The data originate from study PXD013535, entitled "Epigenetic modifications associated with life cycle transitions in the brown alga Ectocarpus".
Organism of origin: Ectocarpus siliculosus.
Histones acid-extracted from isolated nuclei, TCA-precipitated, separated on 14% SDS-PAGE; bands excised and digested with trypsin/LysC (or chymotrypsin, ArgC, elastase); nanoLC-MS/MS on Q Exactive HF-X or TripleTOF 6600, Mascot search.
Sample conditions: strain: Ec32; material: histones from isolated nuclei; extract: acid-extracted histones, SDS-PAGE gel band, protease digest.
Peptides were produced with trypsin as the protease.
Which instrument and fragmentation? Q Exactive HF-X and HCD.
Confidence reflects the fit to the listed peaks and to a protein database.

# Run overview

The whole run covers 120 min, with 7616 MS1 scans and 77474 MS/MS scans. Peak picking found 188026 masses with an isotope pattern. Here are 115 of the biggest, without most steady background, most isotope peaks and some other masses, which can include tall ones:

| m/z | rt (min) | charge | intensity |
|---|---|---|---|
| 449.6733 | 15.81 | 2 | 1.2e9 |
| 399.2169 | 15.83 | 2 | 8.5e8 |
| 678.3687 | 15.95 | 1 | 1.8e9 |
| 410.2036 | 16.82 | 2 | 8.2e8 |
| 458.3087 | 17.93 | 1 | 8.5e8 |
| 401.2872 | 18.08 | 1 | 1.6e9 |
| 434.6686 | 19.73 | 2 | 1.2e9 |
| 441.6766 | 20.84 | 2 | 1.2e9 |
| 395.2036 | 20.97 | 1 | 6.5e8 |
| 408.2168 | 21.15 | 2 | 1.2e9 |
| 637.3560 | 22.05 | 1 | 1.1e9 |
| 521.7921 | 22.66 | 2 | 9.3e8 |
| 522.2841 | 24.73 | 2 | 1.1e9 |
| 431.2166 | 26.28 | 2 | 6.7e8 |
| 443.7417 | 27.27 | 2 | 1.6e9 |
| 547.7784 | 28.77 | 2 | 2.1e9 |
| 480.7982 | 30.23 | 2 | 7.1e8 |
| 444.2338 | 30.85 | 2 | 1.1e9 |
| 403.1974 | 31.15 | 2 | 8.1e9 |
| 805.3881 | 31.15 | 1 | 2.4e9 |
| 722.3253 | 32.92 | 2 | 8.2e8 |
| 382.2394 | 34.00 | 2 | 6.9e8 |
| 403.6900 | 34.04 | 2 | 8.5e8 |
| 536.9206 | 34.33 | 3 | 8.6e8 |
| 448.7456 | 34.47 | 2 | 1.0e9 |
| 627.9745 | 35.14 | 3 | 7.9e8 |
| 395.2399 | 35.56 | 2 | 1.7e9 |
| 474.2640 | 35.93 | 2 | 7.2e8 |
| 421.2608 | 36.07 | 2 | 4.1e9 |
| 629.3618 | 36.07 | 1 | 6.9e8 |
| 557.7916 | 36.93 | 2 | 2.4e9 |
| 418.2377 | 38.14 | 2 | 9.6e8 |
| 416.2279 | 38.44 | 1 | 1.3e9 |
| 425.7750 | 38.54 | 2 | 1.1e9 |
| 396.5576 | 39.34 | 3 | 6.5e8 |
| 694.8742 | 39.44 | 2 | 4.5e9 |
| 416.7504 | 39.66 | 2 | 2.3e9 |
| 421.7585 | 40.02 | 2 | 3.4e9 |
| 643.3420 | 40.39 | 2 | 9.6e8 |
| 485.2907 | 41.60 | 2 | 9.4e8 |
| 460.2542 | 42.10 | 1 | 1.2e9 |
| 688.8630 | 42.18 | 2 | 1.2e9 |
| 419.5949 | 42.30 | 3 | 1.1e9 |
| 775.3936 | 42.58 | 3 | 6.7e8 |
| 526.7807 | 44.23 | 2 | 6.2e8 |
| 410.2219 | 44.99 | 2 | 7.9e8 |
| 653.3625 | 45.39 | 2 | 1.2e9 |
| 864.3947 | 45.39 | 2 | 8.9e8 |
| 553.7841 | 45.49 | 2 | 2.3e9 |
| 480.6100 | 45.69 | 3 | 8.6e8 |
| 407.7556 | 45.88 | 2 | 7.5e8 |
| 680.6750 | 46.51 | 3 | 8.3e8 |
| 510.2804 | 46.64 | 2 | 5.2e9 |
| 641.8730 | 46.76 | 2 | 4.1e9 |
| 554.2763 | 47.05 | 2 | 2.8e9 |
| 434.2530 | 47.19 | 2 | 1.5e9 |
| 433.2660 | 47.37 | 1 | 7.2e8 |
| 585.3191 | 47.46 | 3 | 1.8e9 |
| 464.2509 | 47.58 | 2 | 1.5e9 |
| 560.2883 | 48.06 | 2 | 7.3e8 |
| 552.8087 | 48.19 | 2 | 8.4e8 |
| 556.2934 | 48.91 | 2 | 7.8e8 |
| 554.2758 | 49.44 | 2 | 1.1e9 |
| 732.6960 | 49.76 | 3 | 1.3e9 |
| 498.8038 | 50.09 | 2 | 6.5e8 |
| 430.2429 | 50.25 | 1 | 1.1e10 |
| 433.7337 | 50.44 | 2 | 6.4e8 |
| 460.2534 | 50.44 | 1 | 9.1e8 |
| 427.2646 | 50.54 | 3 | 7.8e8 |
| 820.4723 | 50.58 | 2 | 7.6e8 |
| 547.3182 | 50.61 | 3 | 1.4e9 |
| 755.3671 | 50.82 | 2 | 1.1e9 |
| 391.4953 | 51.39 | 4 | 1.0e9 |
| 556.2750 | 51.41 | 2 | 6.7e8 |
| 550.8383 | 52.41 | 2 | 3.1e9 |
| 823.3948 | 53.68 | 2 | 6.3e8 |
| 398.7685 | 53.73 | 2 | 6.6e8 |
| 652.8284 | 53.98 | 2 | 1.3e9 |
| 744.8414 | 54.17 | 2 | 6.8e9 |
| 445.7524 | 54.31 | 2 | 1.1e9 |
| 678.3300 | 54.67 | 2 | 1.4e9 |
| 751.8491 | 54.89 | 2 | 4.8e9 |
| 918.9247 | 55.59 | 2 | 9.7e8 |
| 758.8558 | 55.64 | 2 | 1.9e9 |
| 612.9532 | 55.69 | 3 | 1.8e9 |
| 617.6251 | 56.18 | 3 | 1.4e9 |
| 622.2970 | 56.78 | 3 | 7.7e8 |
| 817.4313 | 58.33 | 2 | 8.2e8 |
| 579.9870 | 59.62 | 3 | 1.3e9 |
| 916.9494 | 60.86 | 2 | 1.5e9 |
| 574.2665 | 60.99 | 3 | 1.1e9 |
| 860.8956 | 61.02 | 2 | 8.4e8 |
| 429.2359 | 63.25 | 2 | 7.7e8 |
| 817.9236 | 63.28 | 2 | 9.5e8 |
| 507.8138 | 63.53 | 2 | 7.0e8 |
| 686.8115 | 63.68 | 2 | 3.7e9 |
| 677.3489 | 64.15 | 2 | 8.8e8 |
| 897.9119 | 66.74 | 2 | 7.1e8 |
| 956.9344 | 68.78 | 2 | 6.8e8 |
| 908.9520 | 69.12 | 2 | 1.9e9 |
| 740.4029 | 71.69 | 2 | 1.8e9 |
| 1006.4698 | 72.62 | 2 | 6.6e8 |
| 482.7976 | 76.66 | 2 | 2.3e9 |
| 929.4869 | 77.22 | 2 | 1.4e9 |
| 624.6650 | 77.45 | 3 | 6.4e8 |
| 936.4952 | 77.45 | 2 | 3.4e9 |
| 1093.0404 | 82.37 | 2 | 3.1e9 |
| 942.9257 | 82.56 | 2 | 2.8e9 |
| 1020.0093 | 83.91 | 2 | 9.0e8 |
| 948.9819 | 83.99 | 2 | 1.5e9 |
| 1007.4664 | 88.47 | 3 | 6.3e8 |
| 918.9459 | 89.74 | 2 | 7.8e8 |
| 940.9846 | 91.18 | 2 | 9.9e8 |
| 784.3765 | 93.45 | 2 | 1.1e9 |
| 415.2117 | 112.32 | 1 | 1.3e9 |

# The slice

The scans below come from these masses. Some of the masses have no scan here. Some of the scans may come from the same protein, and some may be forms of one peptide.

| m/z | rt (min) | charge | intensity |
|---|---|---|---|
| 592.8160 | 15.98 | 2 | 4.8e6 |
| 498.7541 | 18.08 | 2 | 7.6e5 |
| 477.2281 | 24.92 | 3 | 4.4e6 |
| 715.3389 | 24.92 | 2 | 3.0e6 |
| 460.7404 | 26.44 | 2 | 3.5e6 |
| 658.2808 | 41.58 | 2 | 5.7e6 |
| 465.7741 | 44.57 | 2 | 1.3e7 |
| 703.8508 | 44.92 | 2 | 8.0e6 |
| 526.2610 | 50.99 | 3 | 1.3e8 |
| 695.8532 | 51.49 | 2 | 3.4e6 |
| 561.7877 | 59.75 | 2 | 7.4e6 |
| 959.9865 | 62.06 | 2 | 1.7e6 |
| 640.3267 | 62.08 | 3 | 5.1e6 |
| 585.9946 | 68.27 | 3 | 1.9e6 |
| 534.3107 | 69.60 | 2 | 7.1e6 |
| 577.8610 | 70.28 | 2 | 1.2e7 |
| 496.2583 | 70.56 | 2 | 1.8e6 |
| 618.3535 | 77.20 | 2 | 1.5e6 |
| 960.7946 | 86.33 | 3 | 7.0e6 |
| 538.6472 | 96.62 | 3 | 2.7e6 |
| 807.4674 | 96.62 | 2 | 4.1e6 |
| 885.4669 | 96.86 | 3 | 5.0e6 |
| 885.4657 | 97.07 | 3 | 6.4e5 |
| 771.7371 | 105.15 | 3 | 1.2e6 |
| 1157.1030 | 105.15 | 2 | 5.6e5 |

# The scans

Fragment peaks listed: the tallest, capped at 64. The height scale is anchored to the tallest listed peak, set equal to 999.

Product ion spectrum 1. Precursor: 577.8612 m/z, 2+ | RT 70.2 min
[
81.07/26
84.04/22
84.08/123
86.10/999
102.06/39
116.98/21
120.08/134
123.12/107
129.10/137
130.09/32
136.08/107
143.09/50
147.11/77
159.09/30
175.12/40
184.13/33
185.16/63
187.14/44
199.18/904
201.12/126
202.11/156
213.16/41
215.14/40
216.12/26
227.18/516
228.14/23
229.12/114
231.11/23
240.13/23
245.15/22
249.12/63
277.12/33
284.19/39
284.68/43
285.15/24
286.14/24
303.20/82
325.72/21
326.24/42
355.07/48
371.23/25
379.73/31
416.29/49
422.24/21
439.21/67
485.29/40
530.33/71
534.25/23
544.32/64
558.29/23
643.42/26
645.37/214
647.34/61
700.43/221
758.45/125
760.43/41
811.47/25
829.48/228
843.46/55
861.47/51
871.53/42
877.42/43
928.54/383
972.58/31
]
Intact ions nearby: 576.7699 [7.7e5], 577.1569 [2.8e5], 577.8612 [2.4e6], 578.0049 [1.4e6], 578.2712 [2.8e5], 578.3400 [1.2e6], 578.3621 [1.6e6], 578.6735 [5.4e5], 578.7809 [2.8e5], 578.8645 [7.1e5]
Likeliest peptide: LIVEGINIGVK (0.99)
Identified fragments:
- imm(E-H2O), 84.04
- imm(K-NH3), 84.08
- imm(L/I), 86.10
- imm(E), 102.06
- y1-H2O, 129.10
- y1-NH3, 130.09
- y1, 147.11
- int(IV-CO), 185.16
- a2, 199.18
- int(VE-CO), 201.12
- int(IV), 213.16
- b2, 227.18
- int(VE), 229.12
- int(VEG), 286.14
- y3, 303.20
- b3, 326.24
- y4, 416.29
- y5, 530.33
- y6, 643.42
- y7, 700.43
- y8-H2O, 811.47
- y8, 829.48
- y9, 928.54

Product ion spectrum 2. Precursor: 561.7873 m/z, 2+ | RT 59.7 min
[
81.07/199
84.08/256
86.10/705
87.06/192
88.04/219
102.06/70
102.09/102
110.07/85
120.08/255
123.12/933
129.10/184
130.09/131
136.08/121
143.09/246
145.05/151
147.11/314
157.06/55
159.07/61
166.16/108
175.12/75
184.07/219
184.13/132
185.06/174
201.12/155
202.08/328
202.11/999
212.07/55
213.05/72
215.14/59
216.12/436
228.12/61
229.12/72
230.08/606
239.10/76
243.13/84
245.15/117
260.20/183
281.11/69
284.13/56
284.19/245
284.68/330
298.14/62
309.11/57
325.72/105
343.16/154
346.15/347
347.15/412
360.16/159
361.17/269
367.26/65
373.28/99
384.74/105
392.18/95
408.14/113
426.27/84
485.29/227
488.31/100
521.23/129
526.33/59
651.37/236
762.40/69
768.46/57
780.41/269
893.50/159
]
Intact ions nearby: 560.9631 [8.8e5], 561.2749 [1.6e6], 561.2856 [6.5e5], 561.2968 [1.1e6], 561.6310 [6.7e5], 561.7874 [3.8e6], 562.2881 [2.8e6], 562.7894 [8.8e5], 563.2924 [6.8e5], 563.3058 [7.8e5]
Likeliest peptide: NDLEYDLIK (0.99)
Identified fragments:
- imm(K-NH3), 84.08
- imm(L/I), 86.10
- a1, 87.06
- imm(D), 88.04
- imm(E), 102.06
- y1-H2O, 129.10
- y1-NH3, 130.09
- imm(Y), 136.08
- y1, 147.11
- a2, 202.08
- b2-H2O, 212.07
- b2-NH3, 213.05
- b2, 230.08
- y2, 260.20
- b3, 343.16
- y3, 373.28
- int(YDL), 392.18
- int(EYD), 408.14
- y4, 488.31
- int(DLEY), 521.23
- y5, 651.37
- y6-H2O, 762.40
- y6, 780.41
- y7, 893.50

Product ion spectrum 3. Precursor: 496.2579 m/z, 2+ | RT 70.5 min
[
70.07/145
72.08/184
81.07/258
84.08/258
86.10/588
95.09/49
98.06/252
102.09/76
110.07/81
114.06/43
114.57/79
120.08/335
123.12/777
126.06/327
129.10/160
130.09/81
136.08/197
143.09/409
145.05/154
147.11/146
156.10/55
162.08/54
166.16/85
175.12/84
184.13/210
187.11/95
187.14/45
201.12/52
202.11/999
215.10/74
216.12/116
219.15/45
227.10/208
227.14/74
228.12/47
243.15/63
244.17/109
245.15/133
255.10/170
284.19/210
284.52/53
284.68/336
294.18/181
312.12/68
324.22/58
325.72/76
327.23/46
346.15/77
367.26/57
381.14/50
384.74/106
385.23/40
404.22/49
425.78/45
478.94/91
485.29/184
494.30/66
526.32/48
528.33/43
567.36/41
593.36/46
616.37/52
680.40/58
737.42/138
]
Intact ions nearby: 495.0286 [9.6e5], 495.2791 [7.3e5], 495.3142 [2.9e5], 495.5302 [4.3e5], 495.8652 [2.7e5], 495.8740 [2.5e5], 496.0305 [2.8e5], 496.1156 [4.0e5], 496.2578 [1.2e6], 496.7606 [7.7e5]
Likeliest peptide: (ac)-ADFTLSAPK (0.50)
Identified fragments:
- imm(P), 70.07
- imm(K-NH3), 84.08
- imm(L/I), 86.10
- b1, 114.06
- imm(F), 120.08
- y1-H2O, 129.10
- y1-NH3, 130.09
- y1, 147.11
- y2-NH3, 227.14
- y2, 244.17
- y6, 616.37

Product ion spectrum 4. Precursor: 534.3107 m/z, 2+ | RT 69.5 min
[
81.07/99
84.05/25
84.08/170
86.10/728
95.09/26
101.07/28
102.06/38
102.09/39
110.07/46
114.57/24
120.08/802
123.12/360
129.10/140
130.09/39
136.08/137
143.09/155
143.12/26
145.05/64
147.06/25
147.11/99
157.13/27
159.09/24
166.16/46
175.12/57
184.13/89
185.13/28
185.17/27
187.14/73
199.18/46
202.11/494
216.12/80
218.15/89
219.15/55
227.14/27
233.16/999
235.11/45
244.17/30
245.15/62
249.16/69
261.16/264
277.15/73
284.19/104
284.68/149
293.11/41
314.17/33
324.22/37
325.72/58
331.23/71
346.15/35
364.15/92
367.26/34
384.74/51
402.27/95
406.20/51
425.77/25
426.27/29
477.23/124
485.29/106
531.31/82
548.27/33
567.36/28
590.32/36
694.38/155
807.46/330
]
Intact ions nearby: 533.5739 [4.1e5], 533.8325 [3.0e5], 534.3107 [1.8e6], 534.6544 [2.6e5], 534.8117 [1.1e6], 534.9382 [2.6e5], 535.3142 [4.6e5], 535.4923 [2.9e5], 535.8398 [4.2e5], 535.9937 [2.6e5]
Likeliest peptide: FILYEALAK (0.99)
Identified fragments:
- imm(E-H2O), 84.05
- imm(K-NH3), 84.08
- imm(L/I), 86.10
- imm(E), 102.06
- imm(F), 120.08
- y1-H2O, 129.10
- y1-NH3, 130.09
- imm(Y), 136.08
- y1, 147.11
- int(AL-CO), 157.13
- int(AL), 185.13
- y2, 218.15
- a2, 233.16
- int(LY-CO), 249.16
- b2, 261.16
- int(LY), 277.15
- int(YE), 293.11
- int(EAL), 314.17
- y3, 331.23
- int(YEA), 364.15
- y4, 402.27
- int(LYE), 406.20
- int(LYEA), 477.23
- y5, 531.31
- y6, 694.38
- y7, 807.46

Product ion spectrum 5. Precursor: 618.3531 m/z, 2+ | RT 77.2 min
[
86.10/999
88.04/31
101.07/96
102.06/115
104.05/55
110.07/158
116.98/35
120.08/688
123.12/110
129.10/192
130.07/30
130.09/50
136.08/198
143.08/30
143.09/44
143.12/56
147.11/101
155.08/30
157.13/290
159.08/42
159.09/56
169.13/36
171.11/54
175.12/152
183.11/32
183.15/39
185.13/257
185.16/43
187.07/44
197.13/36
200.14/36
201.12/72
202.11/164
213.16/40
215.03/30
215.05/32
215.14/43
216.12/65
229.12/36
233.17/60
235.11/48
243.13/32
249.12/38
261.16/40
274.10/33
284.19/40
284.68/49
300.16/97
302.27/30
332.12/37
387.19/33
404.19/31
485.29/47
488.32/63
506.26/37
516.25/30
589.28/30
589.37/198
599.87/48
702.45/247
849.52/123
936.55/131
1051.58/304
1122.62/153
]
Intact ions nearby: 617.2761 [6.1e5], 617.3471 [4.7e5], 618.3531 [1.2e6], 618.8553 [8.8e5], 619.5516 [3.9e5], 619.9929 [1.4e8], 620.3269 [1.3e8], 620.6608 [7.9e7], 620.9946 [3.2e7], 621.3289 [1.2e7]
Likeliest peptide: IADSFLTTLVR (0.99)
Identified fragments:
- imm(L/I), 86.10
- imm(D), 88.04
- imm(F), 120.08
- a2, 157.13
- int(AD-CO), 159.08
- y1, 175.12
- b2, 185.13
- int(LV-CO), 185.16
- int(AD), 187.07
- int(LT-H2O), 197.13
- int(LV), 213.16
- int(LT), 215.14
- int(FL-CO), 233.17
- int(SF), 235.11
- int(FL), 261.16
- int(ADS), 274.10
- b3, 300.16
- b4, 387.19
- y4, 488.32
- b5-H2O, 516.25
- y5, 589.37
- y6, 702.45
- y7, 849.52
- y8, 936.55
- y9, 1051.58
- y10, 1122.62

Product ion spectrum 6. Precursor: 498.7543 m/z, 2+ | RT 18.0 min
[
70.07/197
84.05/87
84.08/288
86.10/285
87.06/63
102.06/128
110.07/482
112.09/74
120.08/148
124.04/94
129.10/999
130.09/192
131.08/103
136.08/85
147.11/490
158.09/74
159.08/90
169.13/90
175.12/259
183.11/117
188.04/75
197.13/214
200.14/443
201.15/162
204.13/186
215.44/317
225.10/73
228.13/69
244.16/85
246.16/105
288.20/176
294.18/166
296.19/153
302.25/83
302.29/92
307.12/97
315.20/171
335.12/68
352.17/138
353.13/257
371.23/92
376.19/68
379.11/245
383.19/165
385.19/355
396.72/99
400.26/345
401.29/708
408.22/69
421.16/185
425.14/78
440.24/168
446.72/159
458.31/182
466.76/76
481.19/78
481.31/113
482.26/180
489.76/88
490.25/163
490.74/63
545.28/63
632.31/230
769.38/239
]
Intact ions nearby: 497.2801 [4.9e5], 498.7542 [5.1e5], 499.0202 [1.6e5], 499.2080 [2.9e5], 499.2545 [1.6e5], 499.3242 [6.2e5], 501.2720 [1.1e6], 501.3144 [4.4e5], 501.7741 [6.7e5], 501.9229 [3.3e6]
Likeliest peptide: NLHSHNFK (0.99)
Identified fragments:
- imm(K-NH3), 84.08
- imm(L/I), 86.10
- a1, 87.06
- imm(H), 110.07
- imm(F), 120.08
- y1-H2O, 129.10
- y1-NH3, 130.09
- y1, 147.11
- a2, 200.14
- b2, 228.13
- y2, 294.18
- b6++, 352.17
- y6-H2O++, 376.19
- y6++, 385.19
- y3, 408.22
- parent-H2O++, 489.76
- parent-NH3++, 490.25
- y4, 545.28
- y5, 632.31
- y6, 769.38

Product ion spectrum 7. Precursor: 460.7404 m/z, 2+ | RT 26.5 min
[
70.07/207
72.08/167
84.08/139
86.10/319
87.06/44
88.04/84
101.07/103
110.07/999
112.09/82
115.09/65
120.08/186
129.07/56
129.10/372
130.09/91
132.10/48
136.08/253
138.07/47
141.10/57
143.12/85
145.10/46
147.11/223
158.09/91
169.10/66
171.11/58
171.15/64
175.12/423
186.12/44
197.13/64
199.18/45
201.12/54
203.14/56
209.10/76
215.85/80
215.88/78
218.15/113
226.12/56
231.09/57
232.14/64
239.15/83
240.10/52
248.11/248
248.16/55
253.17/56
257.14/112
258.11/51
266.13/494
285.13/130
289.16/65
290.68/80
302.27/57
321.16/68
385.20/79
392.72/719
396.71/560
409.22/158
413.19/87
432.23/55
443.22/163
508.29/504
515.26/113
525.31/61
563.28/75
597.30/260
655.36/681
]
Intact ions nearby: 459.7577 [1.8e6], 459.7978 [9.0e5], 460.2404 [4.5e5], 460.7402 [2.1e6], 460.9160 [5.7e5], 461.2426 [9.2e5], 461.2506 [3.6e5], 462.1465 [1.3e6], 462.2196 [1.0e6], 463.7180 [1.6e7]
Likeliest peptide: GAHFVAYR (0.99)
Identified fragments:
- imm(V), 72.08
- a2, 101.07
- imm(H), 110.07
- imm(R-NH3), 112.09
- imm(F), 120.08
- b2, 129.07
- imm(Y), 136.08
- int(VA-CO), 143.12
- y1-NH3, 158.09
- int(VA), 171.11
- y1, 175.12
- int(AH), 209.10
- b3-H2O, 248.11
- int(HF-CO), 257.14
- b3, 266.13
- int(HF), 285.13
- y2-NH3, 321.16
- a4, 385.20
- y6++, 396.71
- y3, 409.22
- b4, 413.19
- y7++, 432.23
- y4, 508.29
- y5, 655.36

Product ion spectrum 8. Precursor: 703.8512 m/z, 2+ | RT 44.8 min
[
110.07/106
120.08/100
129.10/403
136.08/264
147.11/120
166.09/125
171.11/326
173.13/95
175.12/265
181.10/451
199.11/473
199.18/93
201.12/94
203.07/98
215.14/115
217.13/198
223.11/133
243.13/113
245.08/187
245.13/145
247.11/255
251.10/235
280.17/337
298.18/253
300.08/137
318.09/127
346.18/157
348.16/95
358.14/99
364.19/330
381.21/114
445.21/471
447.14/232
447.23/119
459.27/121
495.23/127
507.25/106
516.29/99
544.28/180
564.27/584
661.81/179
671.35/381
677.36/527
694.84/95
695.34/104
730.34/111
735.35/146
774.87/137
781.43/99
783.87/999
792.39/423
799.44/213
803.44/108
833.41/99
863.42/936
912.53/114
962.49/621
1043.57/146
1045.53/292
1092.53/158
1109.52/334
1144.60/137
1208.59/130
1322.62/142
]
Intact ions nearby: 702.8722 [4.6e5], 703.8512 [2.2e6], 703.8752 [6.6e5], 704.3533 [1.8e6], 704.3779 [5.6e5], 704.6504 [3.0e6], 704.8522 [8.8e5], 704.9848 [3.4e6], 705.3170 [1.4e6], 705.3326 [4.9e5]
Likeliest peptide: PTVM(ox)VADIGGTSSR (0.99)
Identified fragments:
- a2, 171.11
- int(TV-CO), 173.13
- y1, 175.12
- b2-H2O, 181.10
- b2, 199.11
- int(TV), 201.12
- int(VM(ox)), 247.11
- b3-H2O, 280.17
- b3, 298.18
- int(VM(ox)V), 346.18
- int(TVM(ox)), 348.16
- b4-CH4SO, 381.21
- b4, 445.21
- y5, 507.25
- b5, 544.28
- y6, 564.27
- y7, 677.36
- parent-NH3++, 695.34
- b7, 730.34
- y8, 792.39
- y9, 863.42
- y10, 962.49
- y11-CH4SO, 1045.53
- y11, 1109.52
- y12-CH4SO, 1144.60
- y12, 1208.59
Probably mixed in: DSDEVPFTESSDVKESGQR (3+, m/z 704.65): b2 203.07, b3 318.09, b4 447.14, y4 447.23, y7 803.44, y10 1092.53, y12 1322.62

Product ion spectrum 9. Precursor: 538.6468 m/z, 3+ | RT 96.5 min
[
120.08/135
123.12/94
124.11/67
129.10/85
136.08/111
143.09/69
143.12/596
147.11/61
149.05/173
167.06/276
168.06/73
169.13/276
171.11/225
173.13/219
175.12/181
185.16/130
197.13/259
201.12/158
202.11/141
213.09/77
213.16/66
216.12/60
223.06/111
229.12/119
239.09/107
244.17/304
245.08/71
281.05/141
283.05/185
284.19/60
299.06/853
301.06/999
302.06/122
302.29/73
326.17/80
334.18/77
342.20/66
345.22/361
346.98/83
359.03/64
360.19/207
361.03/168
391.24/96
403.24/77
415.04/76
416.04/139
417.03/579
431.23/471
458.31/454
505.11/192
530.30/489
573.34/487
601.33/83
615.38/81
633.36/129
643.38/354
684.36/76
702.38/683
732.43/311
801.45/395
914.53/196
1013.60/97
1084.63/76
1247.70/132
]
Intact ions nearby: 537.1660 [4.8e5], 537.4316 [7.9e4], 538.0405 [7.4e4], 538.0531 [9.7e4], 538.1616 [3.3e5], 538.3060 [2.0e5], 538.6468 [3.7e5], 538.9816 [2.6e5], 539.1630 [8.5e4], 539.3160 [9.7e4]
Likeliest peptide: AVPVYAVLVEDIGLR (0.99)
Identified fragments:
- imm(Y), 136.08
- a2, 143.12
- b2, 171.11
- y1, 175.12
- int(VYA), 334.18
- int(LVE), 342.20
- y3, 345.22
- int(PVY), 360.19
- int(PVYA), 431.23
- y4, 458.31
- b5, 530.30
- y5, 573.34
- b6, 601.33
- int(PVYAVL), 643.38
- y6-H2O, 684.36
- y6, 702.38
- y7, 801.45
- y8, 914.53
- y9, 1013.60
- y10, 1084.63
- y11, 1247.70

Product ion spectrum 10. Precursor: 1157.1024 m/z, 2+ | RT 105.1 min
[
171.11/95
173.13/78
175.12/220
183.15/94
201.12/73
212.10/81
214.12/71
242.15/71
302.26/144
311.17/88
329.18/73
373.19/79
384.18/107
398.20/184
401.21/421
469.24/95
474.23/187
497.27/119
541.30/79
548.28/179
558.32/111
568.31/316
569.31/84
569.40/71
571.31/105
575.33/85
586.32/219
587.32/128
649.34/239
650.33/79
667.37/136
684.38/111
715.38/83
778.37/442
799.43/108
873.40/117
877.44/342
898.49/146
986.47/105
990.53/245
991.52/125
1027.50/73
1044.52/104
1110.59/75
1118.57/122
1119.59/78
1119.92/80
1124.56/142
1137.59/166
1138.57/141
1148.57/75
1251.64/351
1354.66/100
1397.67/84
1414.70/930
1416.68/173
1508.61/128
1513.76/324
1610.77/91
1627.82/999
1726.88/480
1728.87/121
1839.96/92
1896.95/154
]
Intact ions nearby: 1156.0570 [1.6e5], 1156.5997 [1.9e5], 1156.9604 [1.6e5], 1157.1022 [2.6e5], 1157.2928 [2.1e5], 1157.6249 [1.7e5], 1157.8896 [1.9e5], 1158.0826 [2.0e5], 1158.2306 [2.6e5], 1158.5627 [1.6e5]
Likeliest peptide: VASGTGLVNVYNFLVETFPER as its M+1 isotope (0.99)
Identified fragments:
- b2, 171.11
- y1, 175.12
- int(VN), 214.12
- int(GTGL), 329.18
- y3-NH3, 384.18
- b5-H2O, 398.20
- y3, 401.21
- y4, 548.28
- a7, 558.32
- b7-H2O, 568.31
- b7, 586.32
- y5, 649.34
- b8-H2O, 667.37
- y6, 778.37
- b9, 799.43
- y7, 877.44
- b10, 898.49
- y8, 990.53
- b11-NH3, 1044.52
- y9-H2O, 1119.59
- y9, 1137.59
- y10, 1251.64
- y11-NH3, 1397.67
- y11, 1414.70
- y12, 1513.76
- y13-NH3, 1610.77
- y13, 1627.82
- y14, 1726.88
- y15, 1839.96

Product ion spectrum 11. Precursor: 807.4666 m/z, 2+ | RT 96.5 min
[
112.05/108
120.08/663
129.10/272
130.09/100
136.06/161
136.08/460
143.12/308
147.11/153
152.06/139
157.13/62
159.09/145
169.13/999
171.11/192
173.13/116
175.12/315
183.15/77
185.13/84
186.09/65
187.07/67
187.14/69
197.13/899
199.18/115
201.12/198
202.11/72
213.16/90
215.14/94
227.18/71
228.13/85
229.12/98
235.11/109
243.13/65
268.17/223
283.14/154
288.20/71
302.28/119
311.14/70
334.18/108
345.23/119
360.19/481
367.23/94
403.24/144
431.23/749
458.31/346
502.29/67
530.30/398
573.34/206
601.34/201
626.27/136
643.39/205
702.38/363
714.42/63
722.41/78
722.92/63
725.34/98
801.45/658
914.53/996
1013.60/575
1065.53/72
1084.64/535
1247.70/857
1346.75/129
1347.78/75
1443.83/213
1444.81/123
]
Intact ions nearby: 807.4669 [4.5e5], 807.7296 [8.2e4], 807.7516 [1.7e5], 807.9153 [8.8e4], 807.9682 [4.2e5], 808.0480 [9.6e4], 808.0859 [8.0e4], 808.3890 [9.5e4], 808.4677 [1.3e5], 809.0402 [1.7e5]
Same neutral mass as scan 9, in a different charge state and at about the same time. Recurring here: that scan's y4, y5, y6, y7, y8, y9, y10 and y11.
Likeliest peptide: AVPVYAVLVEDIGLR (0.99)
Identified fragments:
- imm(Y), 136.08
- a2, 143.12
- int(VP-CO), 169.13
- b2, 171.11
- y1, 175.12
- int(VP), 197.13
- int(VE-CO), 201.12
- int(VL), 213.16
- int(VE), 229.12
- int(YA), 235.11
- b3, 268.17
- y2, 288.20
- int(VYA), 334.18
- y3, 345.23
- int(PVY), 360.19
- b4, 367.23
- int(PVYA), 431.23
- y4, 458.31
- b5, 530.30
- y5, 573.34
- b6, 601.34
- int(PVYAVL), 643.39
- y6, 702.38
- y13++, 722.41
- y7, 801.45
- y8, 914.53
- y9, 1013.60
- y10, 1084.64
- y11, 1247.70
- y13, 1443.83

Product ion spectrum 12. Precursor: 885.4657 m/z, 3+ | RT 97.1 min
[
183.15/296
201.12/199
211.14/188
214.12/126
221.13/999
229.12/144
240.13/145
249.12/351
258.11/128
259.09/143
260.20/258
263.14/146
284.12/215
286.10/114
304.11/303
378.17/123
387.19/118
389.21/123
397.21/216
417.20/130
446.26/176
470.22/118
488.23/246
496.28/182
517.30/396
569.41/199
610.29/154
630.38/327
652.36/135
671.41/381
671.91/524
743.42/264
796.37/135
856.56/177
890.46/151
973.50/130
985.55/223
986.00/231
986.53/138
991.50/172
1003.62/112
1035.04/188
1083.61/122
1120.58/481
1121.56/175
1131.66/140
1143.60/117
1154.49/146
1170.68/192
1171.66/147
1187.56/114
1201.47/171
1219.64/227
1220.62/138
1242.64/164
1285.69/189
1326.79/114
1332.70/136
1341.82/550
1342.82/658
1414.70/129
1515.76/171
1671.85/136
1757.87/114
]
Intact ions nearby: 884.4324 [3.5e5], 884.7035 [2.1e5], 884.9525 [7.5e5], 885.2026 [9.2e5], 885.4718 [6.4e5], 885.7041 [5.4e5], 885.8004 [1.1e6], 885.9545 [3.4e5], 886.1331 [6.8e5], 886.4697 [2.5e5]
Likeliest peptide: VASGTGLVNVYNFLVETFPERVDK (0.90); alternatively TSDIAPGELVGVTQDGQELLIAADLK as its M+1 isotope (0.05)
More than one peptide fits the precursor and some of the fragments.
Identified fragments (top candidate):
- b3-H2O, 240.13
- y4, 517.30
- y6, 743.42
- y7, 890.46
- y8-H2O, 973.50
- y8, 991.50
- y17++, 1035.04
- y9, 1120.58
- y10, 1219.64
- y22++, 1242.64
- y11, 1332.70

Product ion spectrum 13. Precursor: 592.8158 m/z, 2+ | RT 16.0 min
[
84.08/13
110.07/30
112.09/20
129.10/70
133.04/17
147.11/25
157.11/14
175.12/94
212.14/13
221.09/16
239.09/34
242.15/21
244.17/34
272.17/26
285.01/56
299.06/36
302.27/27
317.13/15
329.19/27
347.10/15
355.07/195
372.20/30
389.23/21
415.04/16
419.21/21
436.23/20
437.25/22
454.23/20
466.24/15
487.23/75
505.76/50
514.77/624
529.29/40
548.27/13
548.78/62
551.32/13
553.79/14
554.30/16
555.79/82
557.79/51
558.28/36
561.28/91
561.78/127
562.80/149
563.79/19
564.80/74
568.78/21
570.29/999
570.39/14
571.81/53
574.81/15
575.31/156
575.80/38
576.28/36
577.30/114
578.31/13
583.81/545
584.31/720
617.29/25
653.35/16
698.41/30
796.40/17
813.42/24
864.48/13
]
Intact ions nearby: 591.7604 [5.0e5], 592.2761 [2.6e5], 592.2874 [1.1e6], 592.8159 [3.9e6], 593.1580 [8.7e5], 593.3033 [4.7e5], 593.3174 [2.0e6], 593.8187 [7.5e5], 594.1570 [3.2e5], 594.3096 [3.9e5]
Likeliest peptide: none found

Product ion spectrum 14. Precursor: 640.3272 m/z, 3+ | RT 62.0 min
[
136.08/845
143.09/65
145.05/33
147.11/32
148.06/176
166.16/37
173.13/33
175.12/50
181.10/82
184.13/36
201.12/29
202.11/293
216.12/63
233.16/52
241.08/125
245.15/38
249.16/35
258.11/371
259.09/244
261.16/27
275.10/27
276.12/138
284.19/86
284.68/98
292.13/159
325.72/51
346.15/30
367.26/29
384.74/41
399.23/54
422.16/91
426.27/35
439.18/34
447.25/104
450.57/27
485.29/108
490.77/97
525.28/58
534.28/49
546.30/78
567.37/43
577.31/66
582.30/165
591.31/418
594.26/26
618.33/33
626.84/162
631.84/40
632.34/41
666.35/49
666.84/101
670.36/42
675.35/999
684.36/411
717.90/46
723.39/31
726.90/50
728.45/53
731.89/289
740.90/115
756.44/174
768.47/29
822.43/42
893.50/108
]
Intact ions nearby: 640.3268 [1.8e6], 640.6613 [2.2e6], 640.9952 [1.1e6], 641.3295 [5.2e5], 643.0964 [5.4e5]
Likeliest peptide: RIEFPIHSSNVSLYQE (0.99)
Identified fragments:
- imm(Y), 136.08
- y1, 148.06
- int(SL-CO), 173.13
- int(SL), 201.12
- y2-H2O, 258.11
- y2-NH3, 259.09
- y2, 276.12
- int(YQ), 292.13
- b3, 399.23
- y3-NH3, 422.16
- y3, 439.18
- b7++, 447.25
- b8++, 490.77
- b9-H2O++, 525.28
- b9++, 534.28
- b4, 546.30
- b10-H2O++, 582.30
- b10++, 591.31
- b12-H2O++, 675.35
- b12++, 684.36
- a6, 728.45
- b13-H2O++, 731.89
- b13++, 740.90
- b6, 756.44
- b14++, 822.43
- b7, 893.50

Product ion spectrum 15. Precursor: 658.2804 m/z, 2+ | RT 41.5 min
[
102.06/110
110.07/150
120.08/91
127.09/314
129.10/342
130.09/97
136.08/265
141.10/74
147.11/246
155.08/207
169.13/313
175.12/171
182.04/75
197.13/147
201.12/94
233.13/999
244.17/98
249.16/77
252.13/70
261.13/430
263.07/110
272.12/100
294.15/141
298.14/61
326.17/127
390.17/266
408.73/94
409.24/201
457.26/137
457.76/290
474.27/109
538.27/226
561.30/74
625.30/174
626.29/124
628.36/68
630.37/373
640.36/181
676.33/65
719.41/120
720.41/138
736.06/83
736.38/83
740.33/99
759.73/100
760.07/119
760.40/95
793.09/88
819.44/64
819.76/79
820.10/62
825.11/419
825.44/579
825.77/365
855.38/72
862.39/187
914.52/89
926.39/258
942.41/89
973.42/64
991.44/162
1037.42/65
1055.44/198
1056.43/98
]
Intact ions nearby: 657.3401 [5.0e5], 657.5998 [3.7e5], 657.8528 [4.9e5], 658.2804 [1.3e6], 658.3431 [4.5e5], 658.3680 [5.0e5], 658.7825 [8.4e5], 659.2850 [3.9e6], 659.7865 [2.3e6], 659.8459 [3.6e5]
Likeliest peptide: M(ox)LEGEDSPFM(ox)K (0.99)
Identified fragments:
- imm(E), 102.06
- imm(F), 120.08
- y1-H2O, 129.10
- y1-NH3, 130.09
- y1, 147.11
- b2-CH4SO, 197.13
- a2, 233.13
- b2, 261.13
- y2, 294.15
- b3-CH4SO, 326.17
- b3, 390.17
- y4-CH4SO, 474.27
- y4, 538.27
- y5-CH4SO, 561.30
- y5, 625.30
- y6-CH4SO, 676.33
- y6, 740.33
- y8-CH4SO, 862.39
- y8, 926.39
- y9-CH4SO, 991.44
- y9-H2O, 1037.42
- y9, 1055.44

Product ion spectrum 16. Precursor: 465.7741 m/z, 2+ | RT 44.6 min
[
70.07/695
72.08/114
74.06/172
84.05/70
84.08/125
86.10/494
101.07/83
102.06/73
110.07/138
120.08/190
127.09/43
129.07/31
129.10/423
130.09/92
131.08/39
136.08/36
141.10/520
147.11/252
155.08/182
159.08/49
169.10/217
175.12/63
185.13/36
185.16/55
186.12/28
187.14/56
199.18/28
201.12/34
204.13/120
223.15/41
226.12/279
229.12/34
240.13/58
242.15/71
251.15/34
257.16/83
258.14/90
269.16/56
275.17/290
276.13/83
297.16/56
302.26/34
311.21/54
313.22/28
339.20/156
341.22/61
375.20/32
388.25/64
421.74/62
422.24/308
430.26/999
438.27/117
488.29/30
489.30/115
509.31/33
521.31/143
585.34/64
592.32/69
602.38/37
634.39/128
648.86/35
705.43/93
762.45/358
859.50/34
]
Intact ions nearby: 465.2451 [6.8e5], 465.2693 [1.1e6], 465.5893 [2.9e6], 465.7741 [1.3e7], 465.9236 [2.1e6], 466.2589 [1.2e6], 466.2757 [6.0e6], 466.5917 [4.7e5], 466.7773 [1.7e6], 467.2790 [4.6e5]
Likeliest peptide: APGALVFQK (0.99)
Identified fragments:
- imm(P), 70.07
- imm(V), 72.08
- imm(Q-NH3), 84.05
- imm(K-NH3), 84.08
- imm(L/I), 86.10
- imm(Q), 101.07
- imm(F), 120.08
- int(PG-CO), 127.09
- int(GA), 129.07
- y1-H2O, 129.10
- y1-NH3, 130.09
- a2, 141.10
- y1, 147.11
- int(PG), 155.08
- b2, 169.10
- int(AL), 185.13
- b3, 226.12
- int(GAL), 242.15
- y2-H2O, 257.16
- y2-NH3, 258.14
- a4, 269.16
- y2, 275.17
- int(FQ), 276.13
- b4, 297.16
- int(PGAL), 339.20
- int(GALV), 341.22
- int(VFQ), 375.20
- y8-NH3++, 421.74
- y3, 422.24
- y8++, 430.26
- int(PGALV), 438.27
- int(LVFQ), 488.29
- b6, 509.31
- y4, 521.31
- int(PGALVF), 585.34
- y5, 634.39
- y6, 705.43
- y7, 762.45
- y8, 859.50

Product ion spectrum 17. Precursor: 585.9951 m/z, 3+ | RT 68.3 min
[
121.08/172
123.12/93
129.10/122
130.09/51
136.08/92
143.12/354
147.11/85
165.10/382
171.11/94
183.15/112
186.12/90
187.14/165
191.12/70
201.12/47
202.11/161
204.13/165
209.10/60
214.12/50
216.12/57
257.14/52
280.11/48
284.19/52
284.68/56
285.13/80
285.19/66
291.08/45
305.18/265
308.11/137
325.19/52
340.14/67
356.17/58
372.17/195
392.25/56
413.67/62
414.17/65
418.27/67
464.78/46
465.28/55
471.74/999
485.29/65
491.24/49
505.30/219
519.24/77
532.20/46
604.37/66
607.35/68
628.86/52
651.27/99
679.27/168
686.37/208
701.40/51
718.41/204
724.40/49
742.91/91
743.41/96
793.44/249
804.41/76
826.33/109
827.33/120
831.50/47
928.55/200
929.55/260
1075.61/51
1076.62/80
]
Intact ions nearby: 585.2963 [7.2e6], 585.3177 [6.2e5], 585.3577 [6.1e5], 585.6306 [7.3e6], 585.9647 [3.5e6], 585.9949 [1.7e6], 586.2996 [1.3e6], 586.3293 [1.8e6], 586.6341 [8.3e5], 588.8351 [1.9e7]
Likeliest peptide: no peptide assigned
Part of the spectrum fits: FC(cam)YAHFPINVSITGK (3+, m/z 585.30): y1 147.11, y2 204.13, y3 305.18, b2 308.11, y4 418.27, y5 505.30, y6 604.37, b5 679.27, y7 718.41, b6 826.33, y9 928.55, y10 1075.61

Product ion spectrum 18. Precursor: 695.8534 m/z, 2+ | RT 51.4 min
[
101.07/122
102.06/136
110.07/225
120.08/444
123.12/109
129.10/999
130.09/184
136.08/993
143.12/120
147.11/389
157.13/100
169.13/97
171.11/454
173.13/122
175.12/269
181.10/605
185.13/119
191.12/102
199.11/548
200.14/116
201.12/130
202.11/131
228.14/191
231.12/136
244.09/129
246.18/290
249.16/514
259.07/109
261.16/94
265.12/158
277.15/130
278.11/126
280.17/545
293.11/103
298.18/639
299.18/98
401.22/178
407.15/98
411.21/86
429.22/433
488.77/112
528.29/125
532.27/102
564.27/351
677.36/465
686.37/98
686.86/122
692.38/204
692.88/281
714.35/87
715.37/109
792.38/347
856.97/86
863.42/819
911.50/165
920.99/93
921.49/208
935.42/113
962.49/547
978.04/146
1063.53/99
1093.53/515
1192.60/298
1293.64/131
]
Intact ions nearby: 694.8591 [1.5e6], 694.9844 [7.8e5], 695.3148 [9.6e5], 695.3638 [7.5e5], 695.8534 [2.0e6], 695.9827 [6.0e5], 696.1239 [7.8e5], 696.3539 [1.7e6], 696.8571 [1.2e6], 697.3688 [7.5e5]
Against scan 8, the neutral mass is about 16.00 Da lighter. The peaks in common include scan 8's b2, b3, y1, y6, y7, y8, y9 and y10. Shifted by that mass: scan 8's b4 to 429.22, b5 to 528.29, b7 to 714.35, y11 to 1093.53, y12 to 1192.60.
Likeliest peptide: PTVMVADIGGTSSR (0.99)
Identified fragments:
- a2, 171.11
- int(TV-CO), 173.13
- y1, 175.12
- b2-H2O, 181.10
- b2, 199.11
- int(TV), 201.12
- int(IGG), 228.14
- int(VM), 231.12
- b3-H2O, 280.17
- b3, 298.18
- a4, 401.22
- b4-H2O, 411.21
- b4, 429.22
- b5, 528.29
- y6, 564.27
- y7, 677.36
- b7, 714.35
- y8, 792.38
- y9, 863.42
- y10, 962.49
- y11, 1093.53
- y12, 1192.60
- y13, 1293.64

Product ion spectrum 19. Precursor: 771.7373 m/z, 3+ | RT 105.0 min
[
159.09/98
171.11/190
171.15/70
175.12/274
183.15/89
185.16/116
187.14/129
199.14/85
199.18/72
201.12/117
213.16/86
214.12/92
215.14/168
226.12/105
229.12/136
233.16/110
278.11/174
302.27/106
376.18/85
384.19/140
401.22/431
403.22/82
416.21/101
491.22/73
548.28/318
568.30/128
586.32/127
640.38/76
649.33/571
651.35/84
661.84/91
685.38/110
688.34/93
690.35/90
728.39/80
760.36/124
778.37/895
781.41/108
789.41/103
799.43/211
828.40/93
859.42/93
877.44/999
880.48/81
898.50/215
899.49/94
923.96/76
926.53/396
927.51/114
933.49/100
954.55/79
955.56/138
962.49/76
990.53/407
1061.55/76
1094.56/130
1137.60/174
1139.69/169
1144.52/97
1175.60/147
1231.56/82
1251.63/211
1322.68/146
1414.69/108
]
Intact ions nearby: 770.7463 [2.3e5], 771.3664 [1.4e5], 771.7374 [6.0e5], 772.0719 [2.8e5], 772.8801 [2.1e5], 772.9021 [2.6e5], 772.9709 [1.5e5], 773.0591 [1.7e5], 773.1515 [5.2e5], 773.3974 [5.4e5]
Likeliest peptide: VASGTGLVNVYNFLVETFPER as its M+1 isotope (0.99)
Identified fragments:
- b2, 171.11
- y1, 175.12
- int(LV-CO), 185.16
- int(VE-CO), 201.12
- int(LV), 213.16
- int(VN), 214.12
- int(VE), 229.12
- int(YN), 278.11
- y3-NH3, 384.19
- y3, 401.22
- b5, 416.21
- y4, 548.28
- b7-H2O, 568.30
- b7, 586.32
- y5, 649.33
- b8, 685.38
- y6-H2O, 760.36
- y6, 778.37
- b9, 799.43
- y7-H2O, 859.42
- y7, 877.44
- b10-H2O, 880.48
- b10, 898.50
- y8, 990.53
- b11, 1061.55
- y9, 1137.60
- b12, 1175.60
- y10, 1251.63
- b13, 1322.68
- y11, 1414.69

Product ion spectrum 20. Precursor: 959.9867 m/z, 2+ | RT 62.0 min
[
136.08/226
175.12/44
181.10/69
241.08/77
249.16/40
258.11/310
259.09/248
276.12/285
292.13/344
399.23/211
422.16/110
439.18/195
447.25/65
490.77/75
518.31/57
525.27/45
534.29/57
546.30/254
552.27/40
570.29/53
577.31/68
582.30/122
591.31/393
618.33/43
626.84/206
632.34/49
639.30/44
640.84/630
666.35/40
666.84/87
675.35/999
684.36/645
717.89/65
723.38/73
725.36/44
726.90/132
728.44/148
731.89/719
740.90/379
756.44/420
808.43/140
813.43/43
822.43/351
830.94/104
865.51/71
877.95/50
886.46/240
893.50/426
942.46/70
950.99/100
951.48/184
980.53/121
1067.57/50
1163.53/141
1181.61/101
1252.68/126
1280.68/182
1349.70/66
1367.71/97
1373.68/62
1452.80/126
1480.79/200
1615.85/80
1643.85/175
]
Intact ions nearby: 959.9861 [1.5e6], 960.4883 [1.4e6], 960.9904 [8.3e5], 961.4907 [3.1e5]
The same neutral mass as scan 14, at another charge and at about the same time. Recurring here: that scan's b8++, b9++, b10++, b12++, b13++, b14++, y2 and y3.
Likeliest peptide: RIEFPIHSSNVSLYQE (0.99)
Identified fragments:
- imm(Y), 136.08
- y2-H2O, 258.11
- y2-NH3, 259.09
- y2, 276.12
- int(YQ), 292.13
- b3, 399.23
- y3-NH3, 422.16
- y3, 439.18
- b8++, 490.77
- a4, 518.31
- b9++, 534.29
- b4, 546.30
- y4, 552.27
- b10-H2O++, 582.30
- b10++, 591.31
- y5, 639.30
- b11++, 640.84
- b12-H2O++, 675.35
- b12++, 684.36
- a6, 728.44
- b13-H2O++, 731.89
- b13++, 740.90
- b6, 756.44
- b14-H2O++, 813.43
- b14++, 822.43
- a7, 865.51
- b15-NH3++, 877.95
- b15++, 886.46
- b7, 893.50
- parent-H2O++, 950.99
- parent-NH3++, 951.48
- b8, 980.53
- b9, 1067.57
- y10, 1163.53
- b10, 1181.61
- a11, 1252.68
- b11, 1280.68
- b12-H2O, 1349.70
- b12, 1367.71
- y12, 1373.68
- a13, 1452.80
- b13, 1480.79
- a14, 1615.85
- b14, 1643.85

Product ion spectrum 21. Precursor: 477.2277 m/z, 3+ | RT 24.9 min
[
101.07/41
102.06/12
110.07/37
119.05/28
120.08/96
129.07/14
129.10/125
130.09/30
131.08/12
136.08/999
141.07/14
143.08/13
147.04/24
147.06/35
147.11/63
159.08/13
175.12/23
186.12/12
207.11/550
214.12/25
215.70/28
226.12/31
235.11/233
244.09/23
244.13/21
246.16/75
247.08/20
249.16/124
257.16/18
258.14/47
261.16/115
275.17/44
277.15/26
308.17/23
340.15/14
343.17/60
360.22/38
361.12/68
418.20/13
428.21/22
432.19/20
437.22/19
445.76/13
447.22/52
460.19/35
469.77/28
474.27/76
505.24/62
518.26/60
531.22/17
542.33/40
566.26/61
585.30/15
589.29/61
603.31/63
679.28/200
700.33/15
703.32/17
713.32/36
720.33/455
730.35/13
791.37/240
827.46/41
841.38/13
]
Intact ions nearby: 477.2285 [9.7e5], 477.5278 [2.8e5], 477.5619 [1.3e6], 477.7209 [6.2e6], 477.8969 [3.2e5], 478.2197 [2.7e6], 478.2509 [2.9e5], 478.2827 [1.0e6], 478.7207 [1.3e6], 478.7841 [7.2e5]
Likeliest peptide: AVHEEFQAAGDQK (0.90)
Identified fragments:
- imm(Q), 101.07
- imm(E), 102.06
- imm(H), 110.07
- imm(F), 120.08
- y1-H2O, 129.10
- y1-NH3, 130.09
- y1, 147.11
- y2-H2O, 257.16
- y2-NH3, 258.14
- y2, 275.17
- b3, 308.17
- b4, 437.22
- y4, 447.22
- y5, 518.26
- b5, 566.26
- y6, 589.29
- y7-NH3, 700.33
- b6, 713.32
- b7, 841.38

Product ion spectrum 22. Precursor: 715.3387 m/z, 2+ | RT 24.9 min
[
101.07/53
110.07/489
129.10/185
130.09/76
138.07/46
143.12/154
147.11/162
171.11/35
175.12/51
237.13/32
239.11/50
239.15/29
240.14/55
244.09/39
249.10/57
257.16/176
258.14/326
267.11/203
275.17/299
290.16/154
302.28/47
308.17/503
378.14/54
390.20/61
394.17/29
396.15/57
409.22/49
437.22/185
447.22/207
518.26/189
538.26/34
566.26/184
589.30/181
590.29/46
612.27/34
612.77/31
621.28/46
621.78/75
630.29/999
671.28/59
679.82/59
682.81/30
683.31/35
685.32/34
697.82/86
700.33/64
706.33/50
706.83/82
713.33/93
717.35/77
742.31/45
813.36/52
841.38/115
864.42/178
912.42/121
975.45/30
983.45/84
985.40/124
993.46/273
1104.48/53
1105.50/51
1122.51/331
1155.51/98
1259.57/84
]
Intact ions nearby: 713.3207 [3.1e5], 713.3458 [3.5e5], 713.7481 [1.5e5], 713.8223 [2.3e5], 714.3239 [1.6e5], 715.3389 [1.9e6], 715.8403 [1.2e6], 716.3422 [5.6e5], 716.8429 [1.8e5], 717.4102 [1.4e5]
The same neutral mass as scan 21, in a different charge state and at about the same time. The peaks in common include scan 21's b5, b6, b7, y1, y2, y4, y5 and y6.
Likeliest peptide: AVHEEFQAAGDQK (0.99)
Identified fragments:
- imm(Q), 101.07
- imm(H), 110.07
- y1-H2O, 129.10
- y1-NH3, 130.09
- a2, 143.12
- y1, 147.11
- b2, 171.11
- int(VH), 237.13
- int(HE-CO), 239.11
- int(DQ), 244.09
- int(HE-H2O), 249.10
- y2-H2O, 257.16
- y2-NH3, 258.14
- int(HE), 267.11
- y2, 275.17
- b3-H2O, 290.16
- b3, 308.17
- int(HEE-H2O), 378.14
- y3, 390.20
- int(HEE), 396.15
- a4, 409.22
- b4, 437.22
- y4, 447.22
- y5, 518.26
- a5, 538.26
- b5, 566.26
- y6, 589.30
- y11-H2O++, 621.28
- y11-NH3++, 621.78
- y11++, 630.29
- y12++, 679.82
- y7-NH3, 700.33
- parent-H2O++, 706.33
- parent-NH3++, 706.83
- b6, 713.33
- y7, 717.35
- b7, 841.38
- y8, 864.42
- b8, 912.42
- y9-H2O, 975.45
- b9, 983.45
- y9, 993.46
- y10, 1122.51
- b11, 1155.51
- y11, 1259.57

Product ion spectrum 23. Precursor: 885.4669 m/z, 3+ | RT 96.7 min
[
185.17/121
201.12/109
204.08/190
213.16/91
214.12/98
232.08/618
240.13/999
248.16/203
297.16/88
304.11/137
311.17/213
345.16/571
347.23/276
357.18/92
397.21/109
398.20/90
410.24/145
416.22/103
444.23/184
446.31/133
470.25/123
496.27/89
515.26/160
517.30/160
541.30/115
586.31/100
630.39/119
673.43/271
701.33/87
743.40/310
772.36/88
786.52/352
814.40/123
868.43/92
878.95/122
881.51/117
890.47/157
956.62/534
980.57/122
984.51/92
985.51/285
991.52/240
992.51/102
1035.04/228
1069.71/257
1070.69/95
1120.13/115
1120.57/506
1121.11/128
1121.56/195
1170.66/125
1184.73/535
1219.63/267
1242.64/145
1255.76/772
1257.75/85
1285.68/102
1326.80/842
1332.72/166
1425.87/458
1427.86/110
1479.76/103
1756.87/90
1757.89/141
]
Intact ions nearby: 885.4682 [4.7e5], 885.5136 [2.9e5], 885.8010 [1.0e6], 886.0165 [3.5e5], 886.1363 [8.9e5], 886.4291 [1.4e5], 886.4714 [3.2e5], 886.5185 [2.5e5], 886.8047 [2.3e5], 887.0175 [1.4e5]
The same precursor as scan 12 and at about the same time. The peaks in common include that scan's y4, y7, y8, y9, y10, y11, y17++ and y22++.
Likeliest peptide: VASGTGLVNVYNFLVETFPERVDK (0.99)
Identified fragments:
- b3-H2O, 240.13
- b4-H2O, 297.16
- b5-H2O, 398.20
- b5, 416.22
- y8++, 496.27
- y4, 517.30
- b7, 586.31
- y6, 743.40
- y14++, 878.95
- y7, 890.47
- y16++, 985.51
- y8, 991.52
- y17++, 1035.04
- y9, 1120.57
- y10, 1219.63
- y22++, 1242.64
- y11, 1332.72
- y12, 1479.76
- y14, 1756.87

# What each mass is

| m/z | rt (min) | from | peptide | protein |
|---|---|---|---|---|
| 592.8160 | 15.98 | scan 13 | unlabelled | - |
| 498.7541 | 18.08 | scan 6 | NLHSHNFK | Similar to Stromal cell-derived factor 2 (SDF-2) (Partial) (D8LG55) |
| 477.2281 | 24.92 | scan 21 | AVHEEFQAAGDQK | Glucokinase (D8LB65) |
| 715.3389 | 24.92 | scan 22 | AVHEEFQAAGDQK | Glucokinase (D8LB65) |
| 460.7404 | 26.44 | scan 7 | GAHFVAYR | Glucokinase (D8LB65) |
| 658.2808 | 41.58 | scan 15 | M(ox)LEGEDSPFM(ox)K | Glucokinase (D8LB65) |
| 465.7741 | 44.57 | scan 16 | APGALVFQK | Glucokinase (D8LB65) |
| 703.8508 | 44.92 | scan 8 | PTVM(ox)VADIGGTSSR | Glucokinase (D8LB65) |
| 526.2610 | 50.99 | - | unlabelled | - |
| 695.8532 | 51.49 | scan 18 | PTVMVADIGGTSSR | Glucokinase (D8LB65) |
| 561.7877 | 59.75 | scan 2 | NDLEYDLIK | Glucokinase (D8LB65) |
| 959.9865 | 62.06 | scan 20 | RIEFPIHSSNVSLYQE | rpl24 |
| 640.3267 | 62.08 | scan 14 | RIEFPIHSSNVSLYQE | rpl24 |
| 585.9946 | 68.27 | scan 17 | unlabelled | - |
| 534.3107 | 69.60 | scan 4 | FILYEALAK | Glucokinase (D8LB65) |
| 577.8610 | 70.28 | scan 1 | LIVEGINIGVK | rpl24 |
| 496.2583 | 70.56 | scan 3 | (ac)-ADFTLSAPK (uncertain) | Uncharacterized protein (D7FQ16), if the peptide is right |
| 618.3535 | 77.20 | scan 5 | IADSFLTTLVR | Uncharacterized protein (D7FQ16) |
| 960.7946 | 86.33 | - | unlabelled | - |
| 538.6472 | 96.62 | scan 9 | AVPVYAVLVEDIGLR | Glucokinase (D8LB65) |
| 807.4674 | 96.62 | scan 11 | AVPVYAVLVEDIGLR | Glucokinase (D8LB65) |
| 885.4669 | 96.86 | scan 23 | VASGTGLVNVYNFLVETFPERVDK | Glucokinase (D8LB65) |
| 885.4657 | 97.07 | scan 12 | VASGTGLVNVYNFLVETFPERVDK | Glucokinase (D8LB65) |
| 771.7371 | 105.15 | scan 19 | VASGTGLVNVYNFLVETFPER as its M+1 isotope | Glucokinase (D8LB65) |
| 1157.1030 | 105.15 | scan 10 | VASGTGLVNVYNFLVETFPER as its M+1 isotope | Glucokinase (D8LB65) |

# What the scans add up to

- Scans 1, 14 and 20: 2 peptides of Large ribosomal subunit protein uL24c (rpl24, D1J741). These scans cover residues 43-53 and 68-83 of its 83 residues.
- Scans 2, 4, 7, 8, 9, 10, 11, 12, 15, 16, 18, 19, 21, 22 and 23: 10 peptides of Glucokinase (Esi_0000_0270, D8LB65). These scans cover residues 2-24, 33-41, 182-190, 206-242, 298-308 and 322-344 of its 498 residues.